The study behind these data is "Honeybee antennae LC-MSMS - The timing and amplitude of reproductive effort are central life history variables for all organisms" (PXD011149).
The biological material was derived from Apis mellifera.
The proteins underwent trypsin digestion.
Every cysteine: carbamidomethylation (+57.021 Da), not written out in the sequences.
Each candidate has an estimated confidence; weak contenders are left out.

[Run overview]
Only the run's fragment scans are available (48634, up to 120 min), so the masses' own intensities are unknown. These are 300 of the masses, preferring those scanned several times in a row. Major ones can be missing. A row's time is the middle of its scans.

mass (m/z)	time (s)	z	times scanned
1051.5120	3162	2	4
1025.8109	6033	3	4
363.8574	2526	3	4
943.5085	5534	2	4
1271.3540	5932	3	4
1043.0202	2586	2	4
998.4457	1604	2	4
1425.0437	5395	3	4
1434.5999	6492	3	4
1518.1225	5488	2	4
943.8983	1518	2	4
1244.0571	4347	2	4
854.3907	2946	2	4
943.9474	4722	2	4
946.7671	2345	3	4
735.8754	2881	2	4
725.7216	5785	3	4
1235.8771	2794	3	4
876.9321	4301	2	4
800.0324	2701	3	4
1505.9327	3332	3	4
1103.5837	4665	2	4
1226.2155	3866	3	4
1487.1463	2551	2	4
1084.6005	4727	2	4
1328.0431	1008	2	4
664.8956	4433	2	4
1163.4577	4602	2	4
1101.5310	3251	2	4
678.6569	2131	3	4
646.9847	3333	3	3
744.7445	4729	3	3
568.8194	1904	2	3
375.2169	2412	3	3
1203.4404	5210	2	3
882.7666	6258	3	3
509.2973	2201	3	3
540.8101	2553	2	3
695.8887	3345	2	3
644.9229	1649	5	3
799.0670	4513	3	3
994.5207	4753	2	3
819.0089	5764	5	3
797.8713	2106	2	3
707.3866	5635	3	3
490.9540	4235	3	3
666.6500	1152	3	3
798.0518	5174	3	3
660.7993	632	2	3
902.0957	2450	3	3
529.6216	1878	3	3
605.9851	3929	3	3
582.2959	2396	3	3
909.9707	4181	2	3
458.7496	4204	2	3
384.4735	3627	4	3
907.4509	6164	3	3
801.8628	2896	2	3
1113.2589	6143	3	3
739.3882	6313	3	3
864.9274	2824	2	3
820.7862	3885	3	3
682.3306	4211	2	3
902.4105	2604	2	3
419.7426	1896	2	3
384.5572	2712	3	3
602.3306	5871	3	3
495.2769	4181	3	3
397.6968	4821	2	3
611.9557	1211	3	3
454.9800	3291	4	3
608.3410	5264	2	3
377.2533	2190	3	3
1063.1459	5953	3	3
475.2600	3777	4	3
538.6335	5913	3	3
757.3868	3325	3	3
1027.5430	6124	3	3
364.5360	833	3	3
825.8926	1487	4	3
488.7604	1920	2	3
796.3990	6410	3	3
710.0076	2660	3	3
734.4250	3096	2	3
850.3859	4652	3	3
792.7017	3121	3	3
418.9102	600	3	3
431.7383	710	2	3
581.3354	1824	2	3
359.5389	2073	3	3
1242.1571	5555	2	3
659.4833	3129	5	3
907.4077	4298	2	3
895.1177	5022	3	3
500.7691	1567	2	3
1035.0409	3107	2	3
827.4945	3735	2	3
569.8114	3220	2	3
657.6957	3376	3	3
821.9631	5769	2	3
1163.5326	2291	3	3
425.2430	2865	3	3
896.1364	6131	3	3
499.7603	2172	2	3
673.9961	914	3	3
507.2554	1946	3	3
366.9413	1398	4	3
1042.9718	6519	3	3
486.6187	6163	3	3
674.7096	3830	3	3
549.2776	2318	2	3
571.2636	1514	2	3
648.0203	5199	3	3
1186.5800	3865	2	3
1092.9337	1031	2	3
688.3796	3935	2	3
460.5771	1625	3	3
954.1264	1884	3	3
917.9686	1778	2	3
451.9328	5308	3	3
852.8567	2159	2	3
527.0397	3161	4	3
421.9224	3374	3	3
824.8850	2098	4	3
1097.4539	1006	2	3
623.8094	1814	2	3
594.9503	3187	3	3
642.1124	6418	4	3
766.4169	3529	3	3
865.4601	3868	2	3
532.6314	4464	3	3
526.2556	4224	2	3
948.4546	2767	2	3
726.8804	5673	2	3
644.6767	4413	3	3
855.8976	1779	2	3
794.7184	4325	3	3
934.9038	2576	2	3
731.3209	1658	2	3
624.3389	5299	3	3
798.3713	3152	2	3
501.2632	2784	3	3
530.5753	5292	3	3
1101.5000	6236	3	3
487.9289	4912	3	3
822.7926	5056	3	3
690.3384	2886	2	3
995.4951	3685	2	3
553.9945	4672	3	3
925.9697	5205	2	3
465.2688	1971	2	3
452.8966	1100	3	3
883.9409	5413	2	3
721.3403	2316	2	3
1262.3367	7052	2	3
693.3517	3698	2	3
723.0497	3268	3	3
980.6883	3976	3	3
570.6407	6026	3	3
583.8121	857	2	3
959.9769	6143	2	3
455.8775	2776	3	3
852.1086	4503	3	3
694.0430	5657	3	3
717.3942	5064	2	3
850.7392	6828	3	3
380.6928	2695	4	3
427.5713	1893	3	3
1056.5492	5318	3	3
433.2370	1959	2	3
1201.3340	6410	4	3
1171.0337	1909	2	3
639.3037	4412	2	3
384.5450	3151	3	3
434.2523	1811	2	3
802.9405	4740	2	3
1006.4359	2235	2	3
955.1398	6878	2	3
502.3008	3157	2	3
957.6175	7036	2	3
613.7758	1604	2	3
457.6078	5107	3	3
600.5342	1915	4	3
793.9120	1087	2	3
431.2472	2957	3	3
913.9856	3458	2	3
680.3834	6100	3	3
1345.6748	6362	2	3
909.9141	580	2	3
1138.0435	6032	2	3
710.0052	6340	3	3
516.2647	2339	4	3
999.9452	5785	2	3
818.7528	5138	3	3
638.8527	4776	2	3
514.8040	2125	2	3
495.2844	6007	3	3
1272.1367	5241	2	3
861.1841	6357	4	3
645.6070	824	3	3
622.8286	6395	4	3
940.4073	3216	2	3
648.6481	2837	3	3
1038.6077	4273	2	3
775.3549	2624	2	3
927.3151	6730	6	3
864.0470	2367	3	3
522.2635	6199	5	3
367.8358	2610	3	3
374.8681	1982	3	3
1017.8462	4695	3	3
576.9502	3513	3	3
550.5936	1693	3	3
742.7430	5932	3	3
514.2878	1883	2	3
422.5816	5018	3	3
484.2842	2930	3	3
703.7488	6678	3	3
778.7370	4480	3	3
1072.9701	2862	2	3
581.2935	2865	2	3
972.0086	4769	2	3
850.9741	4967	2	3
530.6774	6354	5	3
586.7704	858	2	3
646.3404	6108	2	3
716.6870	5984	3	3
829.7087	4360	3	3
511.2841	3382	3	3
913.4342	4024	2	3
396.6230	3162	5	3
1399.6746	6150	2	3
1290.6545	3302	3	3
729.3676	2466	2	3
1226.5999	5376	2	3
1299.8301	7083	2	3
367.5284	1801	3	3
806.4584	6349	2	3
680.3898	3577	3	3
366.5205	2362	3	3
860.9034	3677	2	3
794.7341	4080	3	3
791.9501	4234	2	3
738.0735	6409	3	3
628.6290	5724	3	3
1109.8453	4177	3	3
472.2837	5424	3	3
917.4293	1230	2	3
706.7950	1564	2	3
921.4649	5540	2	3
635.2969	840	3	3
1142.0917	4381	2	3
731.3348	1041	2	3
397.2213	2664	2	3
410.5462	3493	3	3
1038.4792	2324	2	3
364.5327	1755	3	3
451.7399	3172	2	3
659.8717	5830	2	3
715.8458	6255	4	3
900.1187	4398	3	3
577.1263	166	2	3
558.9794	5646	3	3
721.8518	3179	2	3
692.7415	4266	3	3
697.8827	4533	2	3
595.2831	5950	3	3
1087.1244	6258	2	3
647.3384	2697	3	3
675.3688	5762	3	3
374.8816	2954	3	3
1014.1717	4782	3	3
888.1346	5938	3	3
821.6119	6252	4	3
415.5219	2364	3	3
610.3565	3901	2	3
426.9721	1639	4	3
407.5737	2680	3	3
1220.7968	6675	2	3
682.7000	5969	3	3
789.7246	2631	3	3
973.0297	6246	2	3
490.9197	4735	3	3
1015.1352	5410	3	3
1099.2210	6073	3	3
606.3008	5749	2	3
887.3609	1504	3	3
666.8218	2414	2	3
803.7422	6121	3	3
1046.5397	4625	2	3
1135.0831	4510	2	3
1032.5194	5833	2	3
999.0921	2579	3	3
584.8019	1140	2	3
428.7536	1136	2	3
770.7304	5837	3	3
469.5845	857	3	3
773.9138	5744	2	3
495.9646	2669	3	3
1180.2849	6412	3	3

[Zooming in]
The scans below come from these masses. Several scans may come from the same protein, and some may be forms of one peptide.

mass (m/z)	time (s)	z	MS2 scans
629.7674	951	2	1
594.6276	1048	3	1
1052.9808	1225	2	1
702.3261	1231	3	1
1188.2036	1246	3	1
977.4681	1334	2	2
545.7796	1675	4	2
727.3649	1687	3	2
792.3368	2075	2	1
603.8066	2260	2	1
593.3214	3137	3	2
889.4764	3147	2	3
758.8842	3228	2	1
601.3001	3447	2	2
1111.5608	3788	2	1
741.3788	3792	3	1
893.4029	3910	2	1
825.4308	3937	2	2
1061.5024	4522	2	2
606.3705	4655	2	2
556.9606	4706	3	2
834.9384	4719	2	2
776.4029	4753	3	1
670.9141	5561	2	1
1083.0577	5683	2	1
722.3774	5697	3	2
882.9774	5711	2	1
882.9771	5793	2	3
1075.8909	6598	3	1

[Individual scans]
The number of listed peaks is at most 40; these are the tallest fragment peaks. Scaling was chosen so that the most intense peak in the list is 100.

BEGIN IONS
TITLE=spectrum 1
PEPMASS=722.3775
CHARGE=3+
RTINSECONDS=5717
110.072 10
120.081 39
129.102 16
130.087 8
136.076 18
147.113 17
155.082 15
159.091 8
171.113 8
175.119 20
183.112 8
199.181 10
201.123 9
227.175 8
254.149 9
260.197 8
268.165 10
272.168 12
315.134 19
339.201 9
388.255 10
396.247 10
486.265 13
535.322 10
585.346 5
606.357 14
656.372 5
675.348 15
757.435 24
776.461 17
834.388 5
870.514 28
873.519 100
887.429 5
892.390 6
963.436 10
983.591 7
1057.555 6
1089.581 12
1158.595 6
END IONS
Sequence: ISDQTFAEALSEPGLAFVAAK [0.99]
Protein: Lysosomal aspartic protease (409341, A0A7M7R743)
Peaks accounted for:
* 147.113 = y1
* 388.255 = y4
* 535.322 = y5
* 268.165 = y5 2+
* 606.357 = y6
* 776.461 = y8
* 873.519 = y9
* 1089.581 = y11
* 201.123 = b2
* 892.390 = b8
* 963.436 = b9
* 129.102 = y1-H2O
* 130.087 = y1-NH3
* 183.112 = b2-H2O
* 155.082 = PG internal
* 171.113 = GL internal
* 339.201 = PGLA internal
* 120.081 = immonium F

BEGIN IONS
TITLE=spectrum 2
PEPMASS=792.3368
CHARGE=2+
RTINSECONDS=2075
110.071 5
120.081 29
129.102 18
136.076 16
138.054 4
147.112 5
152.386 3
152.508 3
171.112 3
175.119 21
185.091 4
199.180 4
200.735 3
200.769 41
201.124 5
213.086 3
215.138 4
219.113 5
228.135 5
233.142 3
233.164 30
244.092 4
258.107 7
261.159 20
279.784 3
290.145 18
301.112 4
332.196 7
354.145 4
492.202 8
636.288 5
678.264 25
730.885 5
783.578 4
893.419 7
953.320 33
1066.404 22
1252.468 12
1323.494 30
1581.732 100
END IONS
Sequence: LFAADICDGESDDR [0.99]
Protein: 1-phosphatidylinositol 4-kinase (LOC551182, A0A7M7GJP9)
Peaks accounted for:
* 175.119 = y1
* 290.145 = y2
* 492.202 = y4
* 678.264 = y6
* 953.320 = y8
* 1066.404 = y9
* 1252.468 = y11
* 1323.494 = y12
* 261.159 = b2
* 332.196 = b3
* 233.164 = a2
* 219.113 = FA internal
* 258.107 = AAD internal
* 120.081 = immonium F

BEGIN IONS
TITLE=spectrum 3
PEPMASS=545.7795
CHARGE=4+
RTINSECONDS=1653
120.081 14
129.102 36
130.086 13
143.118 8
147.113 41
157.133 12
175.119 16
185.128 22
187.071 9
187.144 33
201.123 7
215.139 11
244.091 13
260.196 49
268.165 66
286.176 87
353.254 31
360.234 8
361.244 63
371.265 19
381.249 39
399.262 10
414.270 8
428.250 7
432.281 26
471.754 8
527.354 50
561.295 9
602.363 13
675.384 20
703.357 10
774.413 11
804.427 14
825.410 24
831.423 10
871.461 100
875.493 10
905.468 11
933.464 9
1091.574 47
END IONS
Sequence: KEGLPADGGVGDAAAPGDGKLER [0.90]
Protein: Fibrous sheath CABYR-binding protein-like (LOC113218723, A0A7M7L314)
Peaks accounted for:
* 175.119 = y1
* 602.363 = y5
* 774.413 = y7
* 871.461 = y8
* 471.754 = y9 2+
* 933.464 = y20 2+
* 428.250 = b4
* 825.410 = b9

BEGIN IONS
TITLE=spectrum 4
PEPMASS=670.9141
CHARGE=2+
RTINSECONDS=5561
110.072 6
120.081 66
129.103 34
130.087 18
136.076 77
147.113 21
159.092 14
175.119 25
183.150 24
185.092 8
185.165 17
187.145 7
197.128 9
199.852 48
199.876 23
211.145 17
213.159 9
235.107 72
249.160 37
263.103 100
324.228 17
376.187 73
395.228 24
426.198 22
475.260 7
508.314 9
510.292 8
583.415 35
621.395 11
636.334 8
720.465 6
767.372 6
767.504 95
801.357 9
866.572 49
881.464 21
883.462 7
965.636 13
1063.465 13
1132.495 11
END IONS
Sequence: DFLVVPSPILLK [0.99]
Protein: 1-phosphatidylinositol 4-kinase (LOC551182, A0A7M7GJP9)
Peaks accounted for:
* 147.113 = y1
* 583.415 = y5
* 767.504 = y7
* 866.572 = y8
* 965.636 = y9
* 263.103 = b2
* 376.187 = b3
* 475.260 = b4
* 129.103 = y1-H2O
* 130.087 = y1-NH3
* 235.107 = a2
* 183.150 = PI-CO internal
* 185.092 = PS internal
* 185.165 = LV-CO internal
* 197.128 = VP internal
* 211.145 = PI internal
* 213.159 = LV internal
* 324.228 = PIL internal
* 395.228 = PSPI internal
* 508.314 = PSPIL internal
* 621.395 = PSPILL internal
* 120.081 = immonium F

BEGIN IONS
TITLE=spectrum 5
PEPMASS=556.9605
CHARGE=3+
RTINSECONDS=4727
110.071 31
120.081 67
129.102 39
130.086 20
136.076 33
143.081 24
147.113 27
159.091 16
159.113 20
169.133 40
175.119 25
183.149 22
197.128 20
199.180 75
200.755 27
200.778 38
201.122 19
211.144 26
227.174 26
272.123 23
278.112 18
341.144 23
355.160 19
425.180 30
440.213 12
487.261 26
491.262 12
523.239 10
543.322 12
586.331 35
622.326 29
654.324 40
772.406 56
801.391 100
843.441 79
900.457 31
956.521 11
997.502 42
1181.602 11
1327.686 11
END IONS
Sequence: ISVDGVTPVFYNMVK [0.99]
Protein: Lysosomal aspartic protease (409341, A0A7M7R743)
Peaks accounted for:
* 147.113 = y1
* 491.262 = y4
* 654.324 = y5
* 801.391 = y6
* 900.457 = y7
* 997.502 = y8
* 201.122 = b2
* 129.102 = y1-H2O
* 130.086 = y1-NH3
* 272.123 = VDG internal
* 425.180 = FYN internal
* 120.081 = immonium F
* 136.076 = immonium Y

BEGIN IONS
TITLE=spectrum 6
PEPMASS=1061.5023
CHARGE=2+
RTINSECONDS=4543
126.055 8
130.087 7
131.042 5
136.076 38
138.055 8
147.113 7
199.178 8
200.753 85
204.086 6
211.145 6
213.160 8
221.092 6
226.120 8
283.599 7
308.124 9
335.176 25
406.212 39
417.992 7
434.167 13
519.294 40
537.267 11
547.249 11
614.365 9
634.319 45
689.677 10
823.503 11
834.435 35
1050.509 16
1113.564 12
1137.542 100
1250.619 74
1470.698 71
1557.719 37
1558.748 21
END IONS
Sequence: YGSGSLSGYLSTDTVDIAGMK [0.99]
Protein: Lysosomal aspartic protease (409341, A0A7M7R743)
Peaks accounted for:
* 147.113 = y1
* 335.176 = y3
* 406.212 = y4
* 519.294 = y5
* 634.319 = y6
* 834.435 = y8
* 1050.509 = y10
* 1137.542 = y11
* 1250.619 = y12
* 1470.698 = y14
* 1557.719 = y15
* 221.092 = b2
* 308.124 = b3
* 130.087 = y1-NH3
* 434.167 = b5-H2O
* 547.249 = b6-H2O
* 136.076 = immonium Y

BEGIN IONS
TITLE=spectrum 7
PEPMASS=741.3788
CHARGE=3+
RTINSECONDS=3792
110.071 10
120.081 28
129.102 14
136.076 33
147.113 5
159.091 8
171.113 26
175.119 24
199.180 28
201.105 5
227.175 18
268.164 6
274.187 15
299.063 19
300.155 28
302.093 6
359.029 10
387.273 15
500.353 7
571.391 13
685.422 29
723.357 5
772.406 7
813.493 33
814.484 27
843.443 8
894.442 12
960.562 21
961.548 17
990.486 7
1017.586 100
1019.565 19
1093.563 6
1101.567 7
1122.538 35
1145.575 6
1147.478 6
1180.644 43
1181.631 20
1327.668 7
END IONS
Sequence: TPTSVWINTVPMSTSSNTLGK isolated at M+1 [0.60] or anything else [0.40]
Protein: 1-phosphatidylinositol 4-kinase (LOC551182, A0A7M7GJP9), if the peptide is right
Peaks accounted for:
* 147.113 = y1
* 894.442 = y9
* 1122.538 = y11
* 300.155 = b3
* 1327.668 = b12
* 129.102 = y1-H2O
* 171.113 = a2
* 159.091 = immonium W

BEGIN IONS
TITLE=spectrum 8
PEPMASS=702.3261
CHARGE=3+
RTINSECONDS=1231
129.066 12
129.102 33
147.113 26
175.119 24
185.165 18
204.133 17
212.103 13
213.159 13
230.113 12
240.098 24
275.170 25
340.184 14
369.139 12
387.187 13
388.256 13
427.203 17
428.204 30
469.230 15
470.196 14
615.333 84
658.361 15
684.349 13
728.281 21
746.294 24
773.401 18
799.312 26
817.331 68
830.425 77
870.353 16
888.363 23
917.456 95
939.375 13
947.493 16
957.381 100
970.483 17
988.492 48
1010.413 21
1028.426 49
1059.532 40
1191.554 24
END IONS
Sequence: QQEESSGAASAAASGASPLEEK [0.90]
Protein: Fibrous sheath CABYR-binding protein-like (LOC113218723, A0A7M7L314)
Peaks accounted for:
* 147.113 = y1
* 615.333 = y5
* 773.401 = y7
* 830.425 = y8
* 917.456 = y9
* 988.492 = y10
* 1059.532 = y11
* 746.294 = b7
* 817.331 = b8
* 888.363 = b9
* 129.102 = y1-H2O
* 387.187 = y3-H2O
* 684.349 = y6-H2O
* 970.483 = y10-H2O
* 240.098 = b2-NH3
* 369.139 = b3-NH3
* 728.281 = b7-H2O
* 870.353 = b9-H2O
* 957.381 = b10-H2O
* 1028.426 = b11-H2O
* 129.066 = GA internal
* 212.103 = AAS-H2O internal
* 230.113 = AAS internal
* 340.184 = PLE internal
* 469.230 = PLEE internal

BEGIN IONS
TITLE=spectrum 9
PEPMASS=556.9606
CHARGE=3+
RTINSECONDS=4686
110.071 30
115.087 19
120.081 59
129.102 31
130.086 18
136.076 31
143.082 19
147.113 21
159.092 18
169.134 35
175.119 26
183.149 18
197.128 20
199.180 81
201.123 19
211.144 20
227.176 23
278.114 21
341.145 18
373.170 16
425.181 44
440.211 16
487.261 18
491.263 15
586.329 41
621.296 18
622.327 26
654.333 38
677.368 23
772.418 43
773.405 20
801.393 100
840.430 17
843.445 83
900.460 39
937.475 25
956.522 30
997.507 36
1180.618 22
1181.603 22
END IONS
The same precursor as scan 5. The peaks in common include that scan's b2, y1, y4, y5, y6, y7 and y8.
Sequence: ISVDGVTPVFYNMVK [0.99]
Protein: Lysosomal aspartic protease (409341, A0A7M7R743)
Peaks accounted for:
* 147.113 = y1
* 491.263 = y4
* 654.333 = y5
* 801.393 = y6
* 900.460 = y7
* 997.507 = y8
* 201.123 = b2
* 129.102 = y1-H2O
* 130.086 = y1-NH3
* 1180.618 = y10-NH3
* 373.170 = DGVT internal
* 425.181 = FYN internal
* 120.081 = immonium F
* 136.076 = immonium Y

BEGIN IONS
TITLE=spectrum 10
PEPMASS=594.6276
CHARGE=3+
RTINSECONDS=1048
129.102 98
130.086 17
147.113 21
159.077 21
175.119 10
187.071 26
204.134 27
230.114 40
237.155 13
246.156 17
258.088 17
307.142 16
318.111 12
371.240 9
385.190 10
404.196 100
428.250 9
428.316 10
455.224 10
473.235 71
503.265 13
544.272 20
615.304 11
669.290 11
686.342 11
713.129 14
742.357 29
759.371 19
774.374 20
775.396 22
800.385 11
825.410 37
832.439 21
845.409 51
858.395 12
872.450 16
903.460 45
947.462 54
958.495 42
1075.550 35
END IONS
Relative to scan 3, this peptide measures about 398.23 Da lighter. Recurring here: that scan's b4 and b9. Moved by the same mass: that scan's y5 to 204.134 (y2 here), y8 to 473.235 (y5 here).
Sequence: KEGLPADGGVGDAAAPGDGK [0.90]
Protein: Fibrous sheath CABYR-binding protein-like (LOC113218723, A0A7M7L314)
Peaks accounted for:
* 147.113 = y1
* 204.134 = y2
* 473.235 = y5
* 544.272 = y6
* 615.304 = y7
* 686.342 = y8
* 858.395 = y10
* 428.250 = b4
* 825.410 = b9
* 129.102 = y1-H2O
* 130.086 = y1-NH3
* 455.224 = y5-H2O

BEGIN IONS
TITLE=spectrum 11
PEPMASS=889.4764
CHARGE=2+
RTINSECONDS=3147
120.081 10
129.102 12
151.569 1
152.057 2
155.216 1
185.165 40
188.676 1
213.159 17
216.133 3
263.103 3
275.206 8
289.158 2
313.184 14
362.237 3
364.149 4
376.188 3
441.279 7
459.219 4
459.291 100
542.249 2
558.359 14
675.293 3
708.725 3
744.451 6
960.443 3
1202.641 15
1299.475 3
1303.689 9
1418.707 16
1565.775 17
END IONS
Sequence: VIFDTGSSNLWVPSKK [0.99]
Protein: Lysosomal aspartic protease (409341, A0A7M7R743)
Peaks accounted for:
* 275.206 = y2
* 362.237 = y3
* 459.291 = y4
* 558.359 = y5
* 1202.641 = y11
* 1303.689 = y12
* 1418.707 = y13
* 1565.775 = y14
* 213.159 = b2
* 129.102 = y1-H2O
* 441.279 = y4-H2O
* 185.165 = a2
* 216.133 = SK internal
* 263.103 = FD internal
* 313.184 = PSK internal
* 364.149 = FDT internal
* 376.188 = IFD internal
* 120.081 = immonium F

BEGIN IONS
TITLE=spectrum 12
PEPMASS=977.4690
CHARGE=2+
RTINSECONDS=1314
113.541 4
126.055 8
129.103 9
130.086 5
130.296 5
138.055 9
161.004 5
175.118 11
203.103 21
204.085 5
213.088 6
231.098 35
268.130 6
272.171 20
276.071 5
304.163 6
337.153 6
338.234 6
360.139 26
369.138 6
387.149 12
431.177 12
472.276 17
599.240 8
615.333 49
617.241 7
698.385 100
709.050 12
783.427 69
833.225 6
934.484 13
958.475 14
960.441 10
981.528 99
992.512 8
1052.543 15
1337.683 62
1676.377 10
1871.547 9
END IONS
Sequence: TEEAADPSTAPTPAPLEEK [0.90]
Protein: Fibrous sheath CABYR-binding protein-like (LOC113218723, A0A7M7L314)
Peaks accounted for:
* 615.333 = y5
* 783.427 = y7
* 981.528 = y9
* 1337.683 = y13
* 231.098 = b2
* 360.139 = b3
* 431.177 = b4
* 617.241 = b6
* 129.103 = y1-H2O
* 130.086 = y1-NH3
* 213.088 = b2-H2O
* 599.240 = b6-H2O
* 203.103 = a2
* 387.149 = EAAD internal

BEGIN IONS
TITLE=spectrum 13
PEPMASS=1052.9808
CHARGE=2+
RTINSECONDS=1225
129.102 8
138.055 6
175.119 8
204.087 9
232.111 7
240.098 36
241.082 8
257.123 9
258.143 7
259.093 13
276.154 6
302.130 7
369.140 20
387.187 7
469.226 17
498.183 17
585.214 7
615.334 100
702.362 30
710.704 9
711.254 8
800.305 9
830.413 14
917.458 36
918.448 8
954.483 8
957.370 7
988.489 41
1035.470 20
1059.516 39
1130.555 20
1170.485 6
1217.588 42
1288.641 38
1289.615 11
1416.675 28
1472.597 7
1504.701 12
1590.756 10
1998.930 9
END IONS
Same neutral mass as scan 8, at another charge and at about the same time. Shared peaks include scan 8's y5, y8, y9, y10 and y11.
Sequence: QQEESSGAASAAASGASPLEEK [0.99]
Protein: Fibrous sheath CABYR-binding protein-like (LOC113218723, A0A7M7L314)
Peaks accounted for:
* 276.154 = y2
* 615.334 = y5
* 702.362 = y6
* 830.413 = y8
* 917.458 = y9
* 988.489 = y10
* 1059.516 = y11
* 1130.555 = y12
* 1217.588 = y13
* 1288.641 = y14
* 1416.675 = y16
* 1590.756 = y18
* 257.123 = b2
* 129.102 = y1-H2O
* 258.143 = y2-H2O
* 387.187 = y3-H2O
* 240.098 = b2-NH3
* 369.140 = b3-NH3
* 498.183 = b4-NH3
* 585.214 = b5-NH3
* 800.305 = b8-NH3
* 957.370 = b10-H2O
* 1170.485 = b13-H2O
* 1472.597 = b17-H2O
* 241.082 = EE-H2O internal
* 259.093 = EE internal
* 469.226 = PLEE internal

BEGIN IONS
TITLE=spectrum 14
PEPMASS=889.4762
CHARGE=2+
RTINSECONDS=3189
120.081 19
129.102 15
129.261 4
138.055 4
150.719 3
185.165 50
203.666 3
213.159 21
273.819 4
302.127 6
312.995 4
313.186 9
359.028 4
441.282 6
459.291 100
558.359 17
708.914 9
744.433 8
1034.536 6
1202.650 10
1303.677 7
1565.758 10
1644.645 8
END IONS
Same precursor as scan 11. Recurring here: scan 11's b2, y4, y5 and y11.
Sequence: VIFDTGSSNLWVPSKK [0.90]
Protein: Lysosomal aspartic protease (409341, A0A7M7R743)
Peaks accounted for:
* 459.291 = y4
* 558.359 = y5
* 744.433 = y6
* 1202.650 = y11
* 213.159 = b2
* 129.102 = y1-H2O
* 441.282 = y4-H2O
* 185.165 = a2
* 313.186 = PSK internal
* 120.081 = immonium F

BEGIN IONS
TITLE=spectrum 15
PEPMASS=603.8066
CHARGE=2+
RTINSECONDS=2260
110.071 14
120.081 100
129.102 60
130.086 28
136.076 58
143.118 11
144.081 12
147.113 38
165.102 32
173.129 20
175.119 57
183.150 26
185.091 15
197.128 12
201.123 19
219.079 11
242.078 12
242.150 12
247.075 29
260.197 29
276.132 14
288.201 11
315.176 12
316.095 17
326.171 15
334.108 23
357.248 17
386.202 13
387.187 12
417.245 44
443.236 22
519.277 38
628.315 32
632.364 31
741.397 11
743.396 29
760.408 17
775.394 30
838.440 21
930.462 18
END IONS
Sequence: MDSIQIGSDLK [0.99]
Protein: Lysosomal aspartic protease (409341, A0A7M7R743)
Peaks accounted for:
* 147.113 = y1
* 260.197 = y2
* 519.277 = y5
* 632.364 = y6
* 760.408 = y7
* 247.075 = b2
* 334.108 = b3
* 129.102 = y1-H2O
* 130.086 = y1-NH3
* 743.396 = y7-NH3
* 316.095 = b3-H2O
* 219.079 = a2
* 386.202 = QIGS internal

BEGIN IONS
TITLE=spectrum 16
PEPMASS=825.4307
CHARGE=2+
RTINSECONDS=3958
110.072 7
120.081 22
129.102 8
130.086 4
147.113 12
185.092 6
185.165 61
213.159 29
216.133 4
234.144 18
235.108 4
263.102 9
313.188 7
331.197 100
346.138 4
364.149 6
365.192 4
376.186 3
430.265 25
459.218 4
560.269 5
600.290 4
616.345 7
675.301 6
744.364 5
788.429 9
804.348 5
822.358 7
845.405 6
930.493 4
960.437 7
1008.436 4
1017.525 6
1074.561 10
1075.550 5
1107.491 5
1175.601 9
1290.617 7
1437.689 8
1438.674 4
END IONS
Against scan 14, this peptide measures about 128.09 Da lighter. Recurring here: scan 14's b2. Moved by the same mass: scan 14's y4 to 331.197 (y3 here), y5 to 430.265 (y4 here), y6 to 616.345 (y5 here), y11 to 1074.561 (y10 here).
Sequence: VIFDTGSSNLWVPSK [0.99]
Protein: Lysosomal aspartic protease (409341, A0A7M7R743)
Peaks accounted for:
* 147.113 = y1
* 234.144 = y2
* 331.197 = y3
* 430.265 = y4
* 616.345 = y5
* 930.493 = y8
* 1017.525 = y9
* 1074.561 = y10
* 1175.601 = y11
* 1290.617 = y12
* 1437.689 = y13
* 213.159 = b2
* 129.102 = y1-H2O
* 130.086 = y1-NH3
* 216.133 = y2-H2O
* 313.188 = y3-H2O
* 185.165 = a2
* 185.092 = PS internal
* 235.108 = FD-CO internal
* 263.102 = FD internal
* 346.138 = GSSN internal
* 364.149 = FDT internal
* 376.186 = IFD internal
* 120.081 = immonium F

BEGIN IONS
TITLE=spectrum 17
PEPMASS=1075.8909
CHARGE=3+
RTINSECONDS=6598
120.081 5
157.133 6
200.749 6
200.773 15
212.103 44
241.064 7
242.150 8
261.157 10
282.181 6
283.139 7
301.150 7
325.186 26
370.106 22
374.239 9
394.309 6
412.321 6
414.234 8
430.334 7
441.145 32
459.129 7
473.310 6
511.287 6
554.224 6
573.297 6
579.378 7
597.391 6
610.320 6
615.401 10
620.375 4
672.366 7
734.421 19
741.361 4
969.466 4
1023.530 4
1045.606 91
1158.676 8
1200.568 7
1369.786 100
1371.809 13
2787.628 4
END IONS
Sequence: AIGATPIAAGEAMIDCNSIPNLPTINFVLGGK [0.90]
Protein: Lysosomal aspartic protease (409341, A0A7M7R743)
Peaks accounted for:
* 261.157 = y3
* 374.239 = y4
* 473.310 = y5
* 620.375 = y6
* 734.421 = y7
* 1045.606 = y10
* 1158.676 = y11
* 1369.786 = y13
* 242.150 = b3
* 414.234 = b5
* 511.287 = b6
* 157.133 = a2
* 212.103 = PN internal
* 282.181 = PIA internal
* 325.186 = IPN internal
* 120.081 = immonium F

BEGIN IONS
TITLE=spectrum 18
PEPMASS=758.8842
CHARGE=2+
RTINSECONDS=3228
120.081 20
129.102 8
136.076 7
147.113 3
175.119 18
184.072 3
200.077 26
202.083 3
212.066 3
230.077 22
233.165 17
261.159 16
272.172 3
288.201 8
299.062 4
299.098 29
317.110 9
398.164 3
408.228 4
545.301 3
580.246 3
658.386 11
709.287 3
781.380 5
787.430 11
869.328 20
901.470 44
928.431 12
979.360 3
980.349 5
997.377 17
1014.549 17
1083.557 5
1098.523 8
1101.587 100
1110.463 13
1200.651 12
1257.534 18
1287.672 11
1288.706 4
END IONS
Sequence: NDSVSLNELQELR [0.99]
Protein: 1-phosphatidylinositol 4-kinase (LOC551182, A0A7M7GJP9)
Peaks accounted for:
* 175.119 = y1
* 288.201 = y2
* 545.301 = y4
* 658.386 = y5
* 787.430 = y6
* 901.470 = y7
* 1014.549 = y8
* 1101.587 = y9
* 1200.651 = y10
* 1287.672 = y11
* 230.077 = b2
* 317.110 = b3
* 212.066 = b2-H2O
* 299.098 = b3-H2O
* 398.164 = b4-H2O
* 202.083 = a2
Apparently also in the isolation window: LFFLQCETCGSR/2 at m/z 759.35, with b2 261.159, b3 408.228, y5 580.246, y6 709.287, y8 997.377, y9 1110.463, y10 1257.534

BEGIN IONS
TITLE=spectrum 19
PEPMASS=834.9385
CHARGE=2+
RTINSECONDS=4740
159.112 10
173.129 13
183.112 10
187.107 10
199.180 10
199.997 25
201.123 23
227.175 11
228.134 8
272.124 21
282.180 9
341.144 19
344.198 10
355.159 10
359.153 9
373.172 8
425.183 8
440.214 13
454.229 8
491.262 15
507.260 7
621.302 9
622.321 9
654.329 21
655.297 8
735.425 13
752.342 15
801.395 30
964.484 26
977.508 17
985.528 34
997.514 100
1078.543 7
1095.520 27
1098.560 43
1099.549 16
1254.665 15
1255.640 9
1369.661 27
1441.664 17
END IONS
The same neutral mass as scan 9, at another charge. Recurring here: scan 9's b2, y4, y5, y6 and y8.
Sequence: ISVDGVTPVFYNMVK [0.99]
Protein: Lysosomal aspartic protease (409341, A0A7M7R743)
Peaks accounted for:
* 491.262 = y4
* 654.329 = y5
* 801.395 = y6
* 997.514 = y8
* 1098.560 = y9
* 1254.665 = y11
* 1369.661 = y12
* 201.123 = b2
* 183.112 = b2-H2O
* 282.180 = b3-H2O
* 454.229 = b5-H2O
* 173.129 = a2
* 159.112 = SV-CO internal
* 187.107 = SV internal
* 272.124 = VDG internal
* 344.198 = PVF internal
* 359.153 = SVDG internal
* 373.172 = DGVT internal
* 425.183 = FYN internal
* 507.260 = PVFY internal
* 621.302 = PVFYN internal
* 752.342 = PVFYNM internal

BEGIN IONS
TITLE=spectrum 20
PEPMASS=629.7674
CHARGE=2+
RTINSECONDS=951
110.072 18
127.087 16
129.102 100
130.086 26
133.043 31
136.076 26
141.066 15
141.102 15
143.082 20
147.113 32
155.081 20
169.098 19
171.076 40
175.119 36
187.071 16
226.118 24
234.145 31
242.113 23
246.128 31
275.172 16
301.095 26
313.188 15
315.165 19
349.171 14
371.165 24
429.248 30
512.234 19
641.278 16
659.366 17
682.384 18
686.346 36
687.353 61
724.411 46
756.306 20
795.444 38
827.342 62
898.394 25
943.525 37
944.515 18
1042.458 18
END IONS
Sequence: GTCIADEYDSK [0.99]
Protein: NEDD8-activating enzyme E1 regulatory subunit (LOC550745, A0A7M7L8J4)
Peaks accounted for:
* 147.113 = y1
* 234.145 = y2
* 349.171 = y3
* 512.234 = y4
* 641.278 = y5
* 756.306 = y6
* 827.342 = y7
* 129.102 = y1-H2O
* 130.086 = y1-NH3
* 141.066 = b2-H2O
* 301.095 = b3-H2O
* 133.043 = immonium C(cam)
* 136.076 = immonium Y

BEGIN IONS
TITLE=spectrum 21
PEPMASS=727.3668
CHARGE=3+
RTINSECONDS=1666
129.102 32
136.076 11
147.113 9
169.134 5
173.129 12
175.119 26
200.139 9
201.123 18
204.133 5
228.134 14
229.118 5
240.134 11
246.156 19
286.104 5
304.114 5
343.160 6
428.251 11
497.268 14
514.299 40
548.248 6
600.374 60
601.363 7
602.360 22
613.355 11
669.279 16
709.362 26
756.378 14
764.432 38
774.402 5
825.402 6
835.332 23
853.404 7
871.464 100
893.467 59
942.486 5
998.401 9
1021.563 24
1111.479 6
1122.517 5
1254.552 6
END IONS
Same neutral mass as scan 3, in a different charge state and at about the same time. The peaks in common include scan 3's b4, b9, y1, y5, y7 and y8.
Sequence: KEGLPADGGVGDAAAPGDGKLER [0.90]
Protein: Fibrous sheath CABYR-binding protein-like (LOC113218723, A0A7M7L314)
Peaks accounted for:
* 175.119 = y1
* 602.360 = y5
* 774.402 = y7
* 871.464 = y8
* 942.486 = y9
* 428.251 = b4
* 825.402 = b9
* 240.134 = b2-H2O
* 343.160 = VGDA internal

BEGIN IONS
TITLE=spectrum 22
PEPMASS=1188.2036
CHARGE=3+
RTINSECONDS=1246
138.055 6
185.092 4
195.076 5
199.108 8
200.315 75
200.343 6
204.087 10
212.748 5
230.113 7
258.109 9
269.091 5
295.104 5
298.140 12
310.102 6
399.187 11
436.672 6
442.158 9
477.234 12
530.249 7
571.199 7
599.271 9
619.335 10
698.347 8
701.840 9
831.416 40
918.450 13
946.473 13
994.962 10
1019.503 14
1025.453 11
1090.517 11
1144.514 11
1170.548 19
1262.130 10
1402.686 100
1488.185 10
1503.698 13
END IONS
Sequence: QESGGESPAETAEVTTPTEASTPNTATSPDNKETK [0.90]
Protein: Fibrous sheath CABYR-binding protein-like (LOC113218723, A0A7M7L314)
Peaks accounted for:
* 619.335 = y5
* 831.416 = y7
* 918.450 = y8
* 1019.503 = y9
* 1090.517 = y10
* 1402.686 = y13
* 701.840 = y13 2+
* 1503.698 = y14
* 994.962 = y19 2+
* 1488.185 = y29 2+
* 258.109 = b2
* 442.158 = b5-NH3
* 571.199 = b6-NH3
* 230.113 = a2
* 185.092 = SP internal
* 199.108 = TP internal
* 298.140 = PAE internal
* 399.187 = PAET internal

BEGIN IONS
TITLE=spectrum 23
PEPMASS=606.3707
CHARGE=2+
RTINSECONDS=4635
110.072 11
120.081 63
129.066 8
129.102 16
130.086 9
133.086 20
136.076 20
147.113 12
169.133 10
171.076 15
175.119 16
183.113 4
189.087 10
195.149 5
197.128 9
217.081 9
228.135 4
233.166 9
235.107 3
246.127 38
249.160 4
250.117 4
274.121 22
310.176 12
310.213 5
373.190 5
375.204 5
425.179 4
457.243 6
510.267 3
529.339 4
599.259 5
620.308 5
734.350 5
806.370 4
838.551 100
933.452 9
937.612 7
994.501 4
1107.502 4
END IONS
Sequence: CLVPVLIGLAR isolated at M+1 [0.40] or anything else [0.60]
Protein: 1-phosphatidylinositol 4-kinase (LOC551182, A0A7M7GJP9), if the peptide is right
Peaks accounted for:
* 175.119 = y1
* 529.339 = y5
* 838.551 = y8
* 937.612 = y9
* 274.121 = b2
* 373.190 = b3
* 246.127 = a2
* 310.213 = LVP internal

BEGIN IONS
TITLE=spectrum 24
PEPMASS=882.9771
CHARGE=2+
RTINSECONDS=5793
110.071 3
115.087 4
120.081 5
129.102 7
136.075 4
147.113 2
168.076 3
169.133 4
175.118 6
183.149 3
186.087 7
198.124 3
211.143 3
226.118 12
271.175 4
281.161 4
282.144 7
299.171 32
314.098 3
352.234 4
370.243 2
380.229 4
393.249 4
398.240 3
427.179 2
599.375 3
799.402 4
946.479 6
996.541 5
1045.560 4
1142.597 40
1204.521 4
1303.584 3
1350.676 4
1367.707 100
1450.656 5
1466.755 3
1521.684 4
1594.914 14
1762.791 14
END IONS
Sequence: QGLVPQPVFSFYLNR [0.99]
Protein: Lysosomal aspartic protease (409341, A0A7M7R743)
Peaks accounted for:
* 175.118 = y1
* 799.402 = y6
* 946.479 = y7
* 1142.597 = y9
* 1367.707 = y11
* 186.087 = b2
* 299.171 = b3
* 398.240 = b4
* 1350.676 = y11-NH3
* 168.076 = b2-H2O
* 281.161 = b3-H2O
* 282.144 = b3-NH3
* 380.229 = b4-H2O
* 271.175 = a3
* 370.243 = a4
* 198.124 = PQ-CO internal
* 226.118 = PQ internal
* 120.081 = immonium F
* 136.075 = immonium Y

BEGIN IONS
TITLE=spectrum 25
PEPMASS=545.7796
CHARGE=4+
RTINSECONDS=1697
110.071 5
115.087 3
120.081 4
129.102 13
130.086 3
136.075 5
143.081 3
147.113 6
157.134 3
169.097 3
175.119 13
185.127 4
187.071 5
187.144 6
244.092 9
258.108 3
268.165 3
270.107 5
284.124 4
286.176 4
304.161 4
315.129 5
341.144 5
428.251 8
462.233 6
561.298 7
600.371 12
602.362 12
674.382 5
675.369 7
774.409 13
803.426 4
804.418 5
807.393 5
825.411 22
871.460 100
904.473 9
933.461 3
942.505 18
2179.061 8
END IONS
The same precursor as scan 3. Shared peaks include that scan's b4, b9, y1, y5, y7 and y8.
Sequence: KEGLPADGGVGDAAAPGDGKLER [0.90]
Protein: Fibrous sheath CABYR-binding protein-like (LOC113218723, A0A7M7L314)
Peaks accounted for:
* 175.119 = y1
* 304.161 = y2
* 602.362 = y5
* 774.409 = y7
* 871.460 = y8
* 942.505 = y9
* 428.251 = b4
* 825.411 = b9
* 807.393 = b9-H2O
* 115.087 = AA-CO internal
* 143.081 = AA internal
* 169.097 = PA internal
* 187.071 = EG internal
* 244.092 = ADG internal
* 258.108 = DAA internal
* 268.165 = GLP internal
* 270.107 = PGD internal
* 284.124 = PAD internal
* 315.129 = GDAA internal
* 341.144 = PADG internal

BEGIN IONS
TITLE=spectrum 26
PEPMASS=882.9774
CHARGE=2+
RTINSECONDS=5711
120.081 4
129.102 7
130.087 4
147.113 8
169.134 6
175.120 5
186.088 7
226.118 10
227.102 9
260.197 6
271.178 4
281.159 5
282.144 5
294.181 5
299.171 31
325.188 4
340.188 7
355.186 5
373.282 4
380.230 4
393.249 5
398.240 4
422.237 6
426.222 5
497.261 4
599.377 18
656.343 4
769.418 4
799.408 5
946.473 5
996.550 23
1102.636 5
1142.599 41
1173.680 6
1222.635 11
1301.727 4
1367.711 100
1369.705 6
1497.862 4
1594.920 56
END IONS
Same precursor as scan 24. The peaks in common include that scan's b2, b3, b4, y1, y6, y7, y9 and y11.
Sequence: QGLVPQPVFSFYLNR [0.99]
Protein: Lysosomal aspartic protease (409341, A0A7M7R743)
Peaks accounted for:
* 175.120 = y1
* 799.408 = y6
* 946.473 = y7
* 1142.599 = y9
* 1367.711 = y11
* 186.088 = b2
* 299.171 = b3
* 398.240 = b4
* 281.159 = b3-H2O
* 282.144 = b3-NH3
* 380.230 = b4-H2O
* 271.178 = a3
* 226.118 = PQ internal
* 325.188 = VPQ internal
* 422.237 = VPQP internal
* 656.343 = PQPVFS internal
* 120.081 = immonium F
Apparently also in the isolation window: GLPPVQAYLNIPEIIK/2 at m/z 883.02, with y1 147.113, y2 260.197, y3 373.282, y5 599.377, y10 1173.680, y13 1497.862, y14 1594.920

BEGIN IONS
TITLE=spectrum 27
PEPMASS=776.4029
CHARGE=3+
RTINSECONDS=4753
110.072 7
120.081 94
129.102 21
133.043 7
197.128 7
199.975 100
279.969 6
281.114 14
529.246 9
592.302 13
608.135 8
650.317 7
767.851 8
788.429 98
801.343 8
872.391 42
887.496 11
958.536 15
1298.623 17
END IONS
Sequence: FPCAPIDAIAANGAAVPVTCALK [0.90]
Protein: Cuticle protein 19 (107964828, A0A7M7IFZ1)
Peaks accounted for:
* 592.302 = y5
* 788.429 = y7
* 887.496 = y8
* 958.536 = y9
* 872.391 = b8
* 1298.623 = b13
* 129.102 = y1-H2O
* 197.128 = VP internal
* 120.081 = immonium F
* 133.043 = immonium C(cam)

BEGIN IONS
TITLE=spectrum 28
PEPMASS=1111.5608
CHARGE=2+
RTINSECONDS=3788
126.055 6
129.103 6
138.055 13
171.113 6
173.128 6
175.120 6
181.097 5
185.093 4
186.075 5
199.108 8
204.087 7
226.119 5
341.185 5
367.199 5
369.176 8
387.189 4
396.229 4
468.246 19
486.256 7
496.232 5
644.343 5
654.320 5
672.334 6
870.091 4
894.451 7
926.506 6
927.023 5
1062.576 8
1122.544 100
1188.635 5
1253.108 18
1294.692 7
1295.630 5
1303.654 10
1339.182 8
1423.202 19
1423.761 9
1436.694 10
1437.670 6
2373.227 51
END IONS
Sequence: TPTSVWINTVPMSTSSNTLGK isolated at M+1 [0.85] or TPTSVWIN[+0.9840]TVPMSTSSNTLGK [0.05]
Protein: 1-phosphatidylinositol 4-kinase (LOC551182, A0A7M7GJP9)
Peaks accounted for (best match):
* 894.451 = y9
* 1122.544 = y11
* 1436.694 = y14
* 199.108 = b2
* 387.189 = b4
* 486.256 = b5
* 672.334 = b6
* 129.103 = y1-H2O
* 181.097 = b2-H2O
* 369.176 = b4-H2O
* 468.246 = b5-H2O
* 654.320 = b6-H2O
* 171.113 = a2
* 644.343 = a6

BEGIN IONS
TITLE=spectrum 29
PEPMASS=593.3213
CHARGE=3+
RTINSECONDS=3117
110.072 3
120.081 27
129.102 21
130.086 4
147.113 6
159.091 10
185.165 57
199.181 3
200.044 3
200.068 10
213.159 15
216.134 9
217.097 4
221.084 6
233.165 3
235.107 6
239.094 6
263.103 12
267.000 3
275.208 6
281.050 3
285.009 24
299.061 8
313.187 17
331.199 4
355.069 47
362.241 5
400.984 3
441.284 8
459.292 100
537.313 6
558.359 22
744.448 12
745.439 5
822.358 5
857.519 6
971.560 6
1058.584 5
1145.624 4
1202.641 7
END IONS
Same neutral mass as scan 11, at another charge. The peaks in common include scan 11's b2, y2, y3, y4, y5 and y11.
Sequence: VIFDTGSSNLWVPSKK [0.99]
Protein: Lysosomal aspartic protease (409341, A0A7M7R743)
Peaks accounted for:
* 147.113 = y1
* 275.208 = y2
* 362.241 = y3
* 459.292 = y4
* 558.359 = y5
* 744.448 = y6
* 857.519 = y7
* 971.560 = y8
* 1058.584 = y9
* 1145.624 = y10
* 1202.641 = y11
* 213.159 = b2
* 129.102 = y1-H2O
* 130.086 = y1-NH3
* 441.284 = y4-H2O
* 185.165 = a2
* 216.134 = SK internal
* 235.107 = FD-CO internal
* 263.103 = FD internal
* 313.187 = PSK internal
* 120.081 = immonium F
* 159.091 = immonium W

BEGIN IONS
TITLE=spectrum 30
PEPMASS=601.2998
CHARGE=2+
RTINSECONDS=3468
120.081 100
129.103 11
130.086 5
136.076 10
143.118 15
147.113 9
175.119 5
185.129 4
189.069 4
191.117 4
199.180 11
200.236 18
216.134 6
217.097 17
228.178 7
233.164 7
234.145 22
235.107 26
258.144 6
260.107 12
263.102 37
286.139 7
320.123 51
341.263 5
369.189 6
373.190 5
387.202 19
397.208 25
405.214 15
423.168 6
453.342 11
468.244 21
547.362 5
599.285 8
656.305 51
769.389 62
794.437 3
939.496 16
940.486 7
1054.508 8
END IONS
Sequence: FDGILGMAYSK [0.99]
Protein: Lysosomal aspartic protease (409341, A0A7M7R743)
Peaks accounted for:
* 147.113 = y1
* 234.145 = y2
* 397.208 = y3
* 468.244 = y4
* 599.285 = y5
* 656.305 = y6
* 769.389 = y7
* 939.496 = y9
* 263.102 = b2
* 320.123 = b3
* 129.103 = y1-H2O
* 130.086 = y1-NH3
* 216.134 = y2-H2O
* 235.107 = a2
* 189.069 = GM internal
* 260.107 = GMA internal
* 286.139 = DGI internal
* 373.190 = LGMA internal
* 423.168 = GMAY internal
* 120.081 = immonium F
* 136.076 = immonium Y

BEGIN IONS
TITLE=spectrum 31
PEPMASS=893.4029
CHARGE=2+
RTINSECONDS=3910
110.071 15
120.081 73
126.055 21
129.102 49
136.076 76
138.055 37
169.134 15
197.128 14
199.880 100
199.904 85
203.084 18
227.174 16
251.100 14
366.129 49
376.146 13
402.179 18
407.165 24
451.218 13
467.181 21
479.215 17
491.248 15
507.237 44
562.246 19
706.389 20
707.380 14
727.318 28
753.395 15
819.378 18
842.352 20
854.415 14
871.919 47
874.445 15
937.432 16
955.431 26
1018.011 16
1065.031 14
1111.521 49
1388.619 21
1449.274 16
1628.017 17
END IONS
Sequence: YSFNYGVLDGYTGDSK [0.90]
Protein: Cuticle protein 19 (107964828, A0A7M7IFZ1)
Peaks accounted for:
* 507.237 = y5
* 727.318 = y7
* 842.352 = y8
* 955.431 = y9
* 1111.521 = y11
* 1388.619 = y13
* 251.100 = b2
* 129.102 = y1-H2O
* 937.432 = y9-H2O
* 120.081 = immonium F
* 136.076 = immonium Y

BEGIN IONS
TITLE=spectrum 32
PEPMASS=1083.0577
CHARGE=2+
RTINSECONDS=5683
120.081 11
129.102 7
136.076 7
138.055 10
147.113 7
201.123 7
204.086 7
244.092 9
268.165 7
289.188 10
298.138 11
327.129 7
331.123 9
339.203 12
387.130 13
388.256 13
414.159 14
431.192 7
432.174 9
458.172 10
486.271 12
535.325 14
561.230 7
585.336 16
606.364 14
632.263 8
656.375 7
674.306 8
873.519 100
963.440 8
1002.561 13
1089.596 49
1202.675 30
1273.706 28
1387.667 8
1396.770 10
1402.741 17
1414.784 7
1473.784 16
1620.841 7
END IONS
The same neutral mass as scan 1, at another charge. Shared peaks include that scan's b2, b9, y1, y4, y5, y6, y9 and y11.
Sequence: ISDQTFAEALSEPGLAFVAAK [0.99]
Protein: Lysosomal aspartic protease (409341, A0A7M7R743)
Peaks accounted for:
* 147.113 = y1
* 289.188 = y3
* 388.256 = y4
* 535.325 = y5
* 606.364 = y6
* 873.519 = y9
* 1002.561 = y10
* 1089.596 = y11
* 1202.675 = y12
* 1273.706 = y13
* 1402.741 = y14
* 1473.784 = y15
* 1620.841 = y16
* 201.123 = b2
* 963.440 = b9
* 129.102 = y1-H2O
* 298.138 = b3-H2O
* 674.306 = b6-H2O
* 244.092 = DQ internal
* 268.165 = PGL internal
* 331.123 = SDQ internal
* 339.203 = PGLA internal
* 432.174 = SDQT internal
* 486.271 = PGLAF internal
* 585.336 = PGLAFV internal
* 120.081 = immonium F

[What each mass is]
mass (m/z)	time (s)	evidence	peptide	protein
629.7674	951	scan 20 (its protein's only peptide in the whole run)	GTCIADEYDSK	NEDD8-activating enzyme E1 regulatory subunit (A0A7M7L8J4) (rests on one peptide)
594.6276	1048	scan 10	KEGLPADGGVGDAAAPGDGK	Fibrous sheath CABYR-binding protein-like (A0A7M7L314)
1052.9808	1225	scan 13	QQEESSGAASAAASGASPLEEK	Fibrous sheath CABYR-binding protein-like (A0A7M7L314)
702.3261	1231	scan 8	QQEESSGAASAAASGASPLEEK	Fibrous sheath CABYR-binding protein-like (A0A7M7L314)
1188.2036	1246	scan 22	QESGGESPAETAEVTTPTEASTPNTATSPDNKETK	Fibrous sheath CABYR-binding protein-like (A0A7M7L314)
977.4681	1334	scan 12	TEEAADPSTAPTPAPLEEK	Fibrous sheath CABYR-binding protein-like (A0A7M7L314)
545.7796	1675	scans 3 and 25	KEGLPADGGVGDAAAPGDGKLER	Fibrous sheath CABYR-binding protein-like (A0A7M7L314)
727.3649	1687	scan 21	KEGLPADGGVGDAAAPGDGKLER	Fibrous sheath CABYR-binding protein-like (A0A7M7L314)
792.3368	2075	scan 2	LFAADICDGESDDR	1-phosphatidylinositol 4-kinase (A0A7M7GJP9)
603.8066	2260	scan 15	MDSIQIGSDLK	Lysosomal aspartic protease (A0A7M7R743)
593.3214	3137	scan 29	VIFDTGSSNLWVPSKK	Lysosomal aspartic protease (A0A7M7R743)
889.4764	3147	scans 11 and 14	VIFDTGSSNLWVPSKK	Lysosomal aspartic protease (A0A7M7R743)
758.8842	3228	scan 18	NDSVSLNELQELR	1-phosphatidylinositol 4-kinase (A0A7M7GJP9)
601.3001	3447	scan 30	FDGILGMAYSK	Lysosomal aspartic protease (A0A7M7R743)
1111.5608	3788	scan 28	TPTSVWINTVPMSTSSNTLGK isolated at M+1	1-phosphatidylinositol 4-kinase (A0A7M7GJP9)
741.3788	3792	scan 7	TPTSVWINTVPMSTSSNTLGK isolated at M+1 (uncertain)	1-phosphatidylinositol 4-kinase (A0A7M7GJP9), if the peptide is right
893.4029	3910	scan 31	YSFNYGVLDGYTGDSK	Cuticle protein 19 (A0A7M7IFZ1)
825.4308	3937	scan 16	VIFDTGSSNLWVPSK	Lysosomal aspartic protease (A0A7M7R743)
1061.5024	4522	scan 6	YGSGSLSGYLSTDTVDIAGMK	Lysosomal aspartic protease (A0A7M7R743)
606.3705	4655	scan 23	CLVPVLIGLAR isolated at M+1 (only a guess)	1-phosphatidylinositol 4-kinase (A0A7M7GJP9), if the peptide is right
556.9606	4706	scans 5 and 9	ISVDGVTPVFYNMVK	Lysosomal aspartic protease (A0A7M7R743)
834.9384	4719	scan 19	ISVDGVTPVFYNMVK	Lysosomal aspartic protease (A0A7M7R743)
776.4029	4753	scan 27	FPCAPIDAIAANGAAVPVTCALK	Cuticle protein 19 (A0A7M7IFZ1)
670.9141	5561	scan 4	DFLVVPSPILLK	1-phosphatidylinositol 4-kinase (A0A7M7GJP9)
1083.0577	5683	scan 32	ISDQTFAEALSEPGLAFVAAK	Lysosomal aspartic protease (A0A7M7R743)
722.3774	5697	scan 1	ISDQTFAEALSEPGLAFVAAK	Lysosomal aspartic protease (A0A7M7R743)
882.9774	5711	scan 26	QGLVPQPVFSFYLNR	Lysosomal aspartic protease (A0A7M7R743)
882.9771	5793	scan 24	QGLVPQPVFSFYLNR	Lysosomal aspartic protease (A0A7M7R743)
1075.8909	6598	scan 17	AIGATPIAAGEAMIDCNSIPNLPTINFVLGGK	Lysosomal aspartic protease (A0A7M7R743)

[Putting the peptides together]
- Scans 1, 5, 6, 9, 11, 14, 15, 16, 17, 19, 24, 26, 29, 30 and 32: 9 peptides of Lysosomal aspartic protease (409341, A0A7M7R743). These scans cover residues 80-95, 128-210, 249-259 and 289-320 of its 385 residues.
- Scans 2, 4, 18 and 28: 4 peptides of 1-phosphatidylinositol 4-kinase (LOC551182, A0A7M7GJP9). These scans cover residues 494-505, 568-581, 828-840 and 1450-1470 of its 2097 residues. Scans 7 and 23 may belong here too.
- Scans 3, 8, 10, 12, 13, 21, 22 and 25: 5 peptides of Fibrous sheath CABYR-binding protein-like (LOC113218723, A0A7M7L314). These scans cover residues 18-40, 88-122 and 243-283 of its 1089 residues.
- Scans 27 and 31: 2 peptides of Cuticle protein 19 (107964828, A0A7M7IFZ1). These scans cover residues 32-54 and 118-133 of its 203 residues.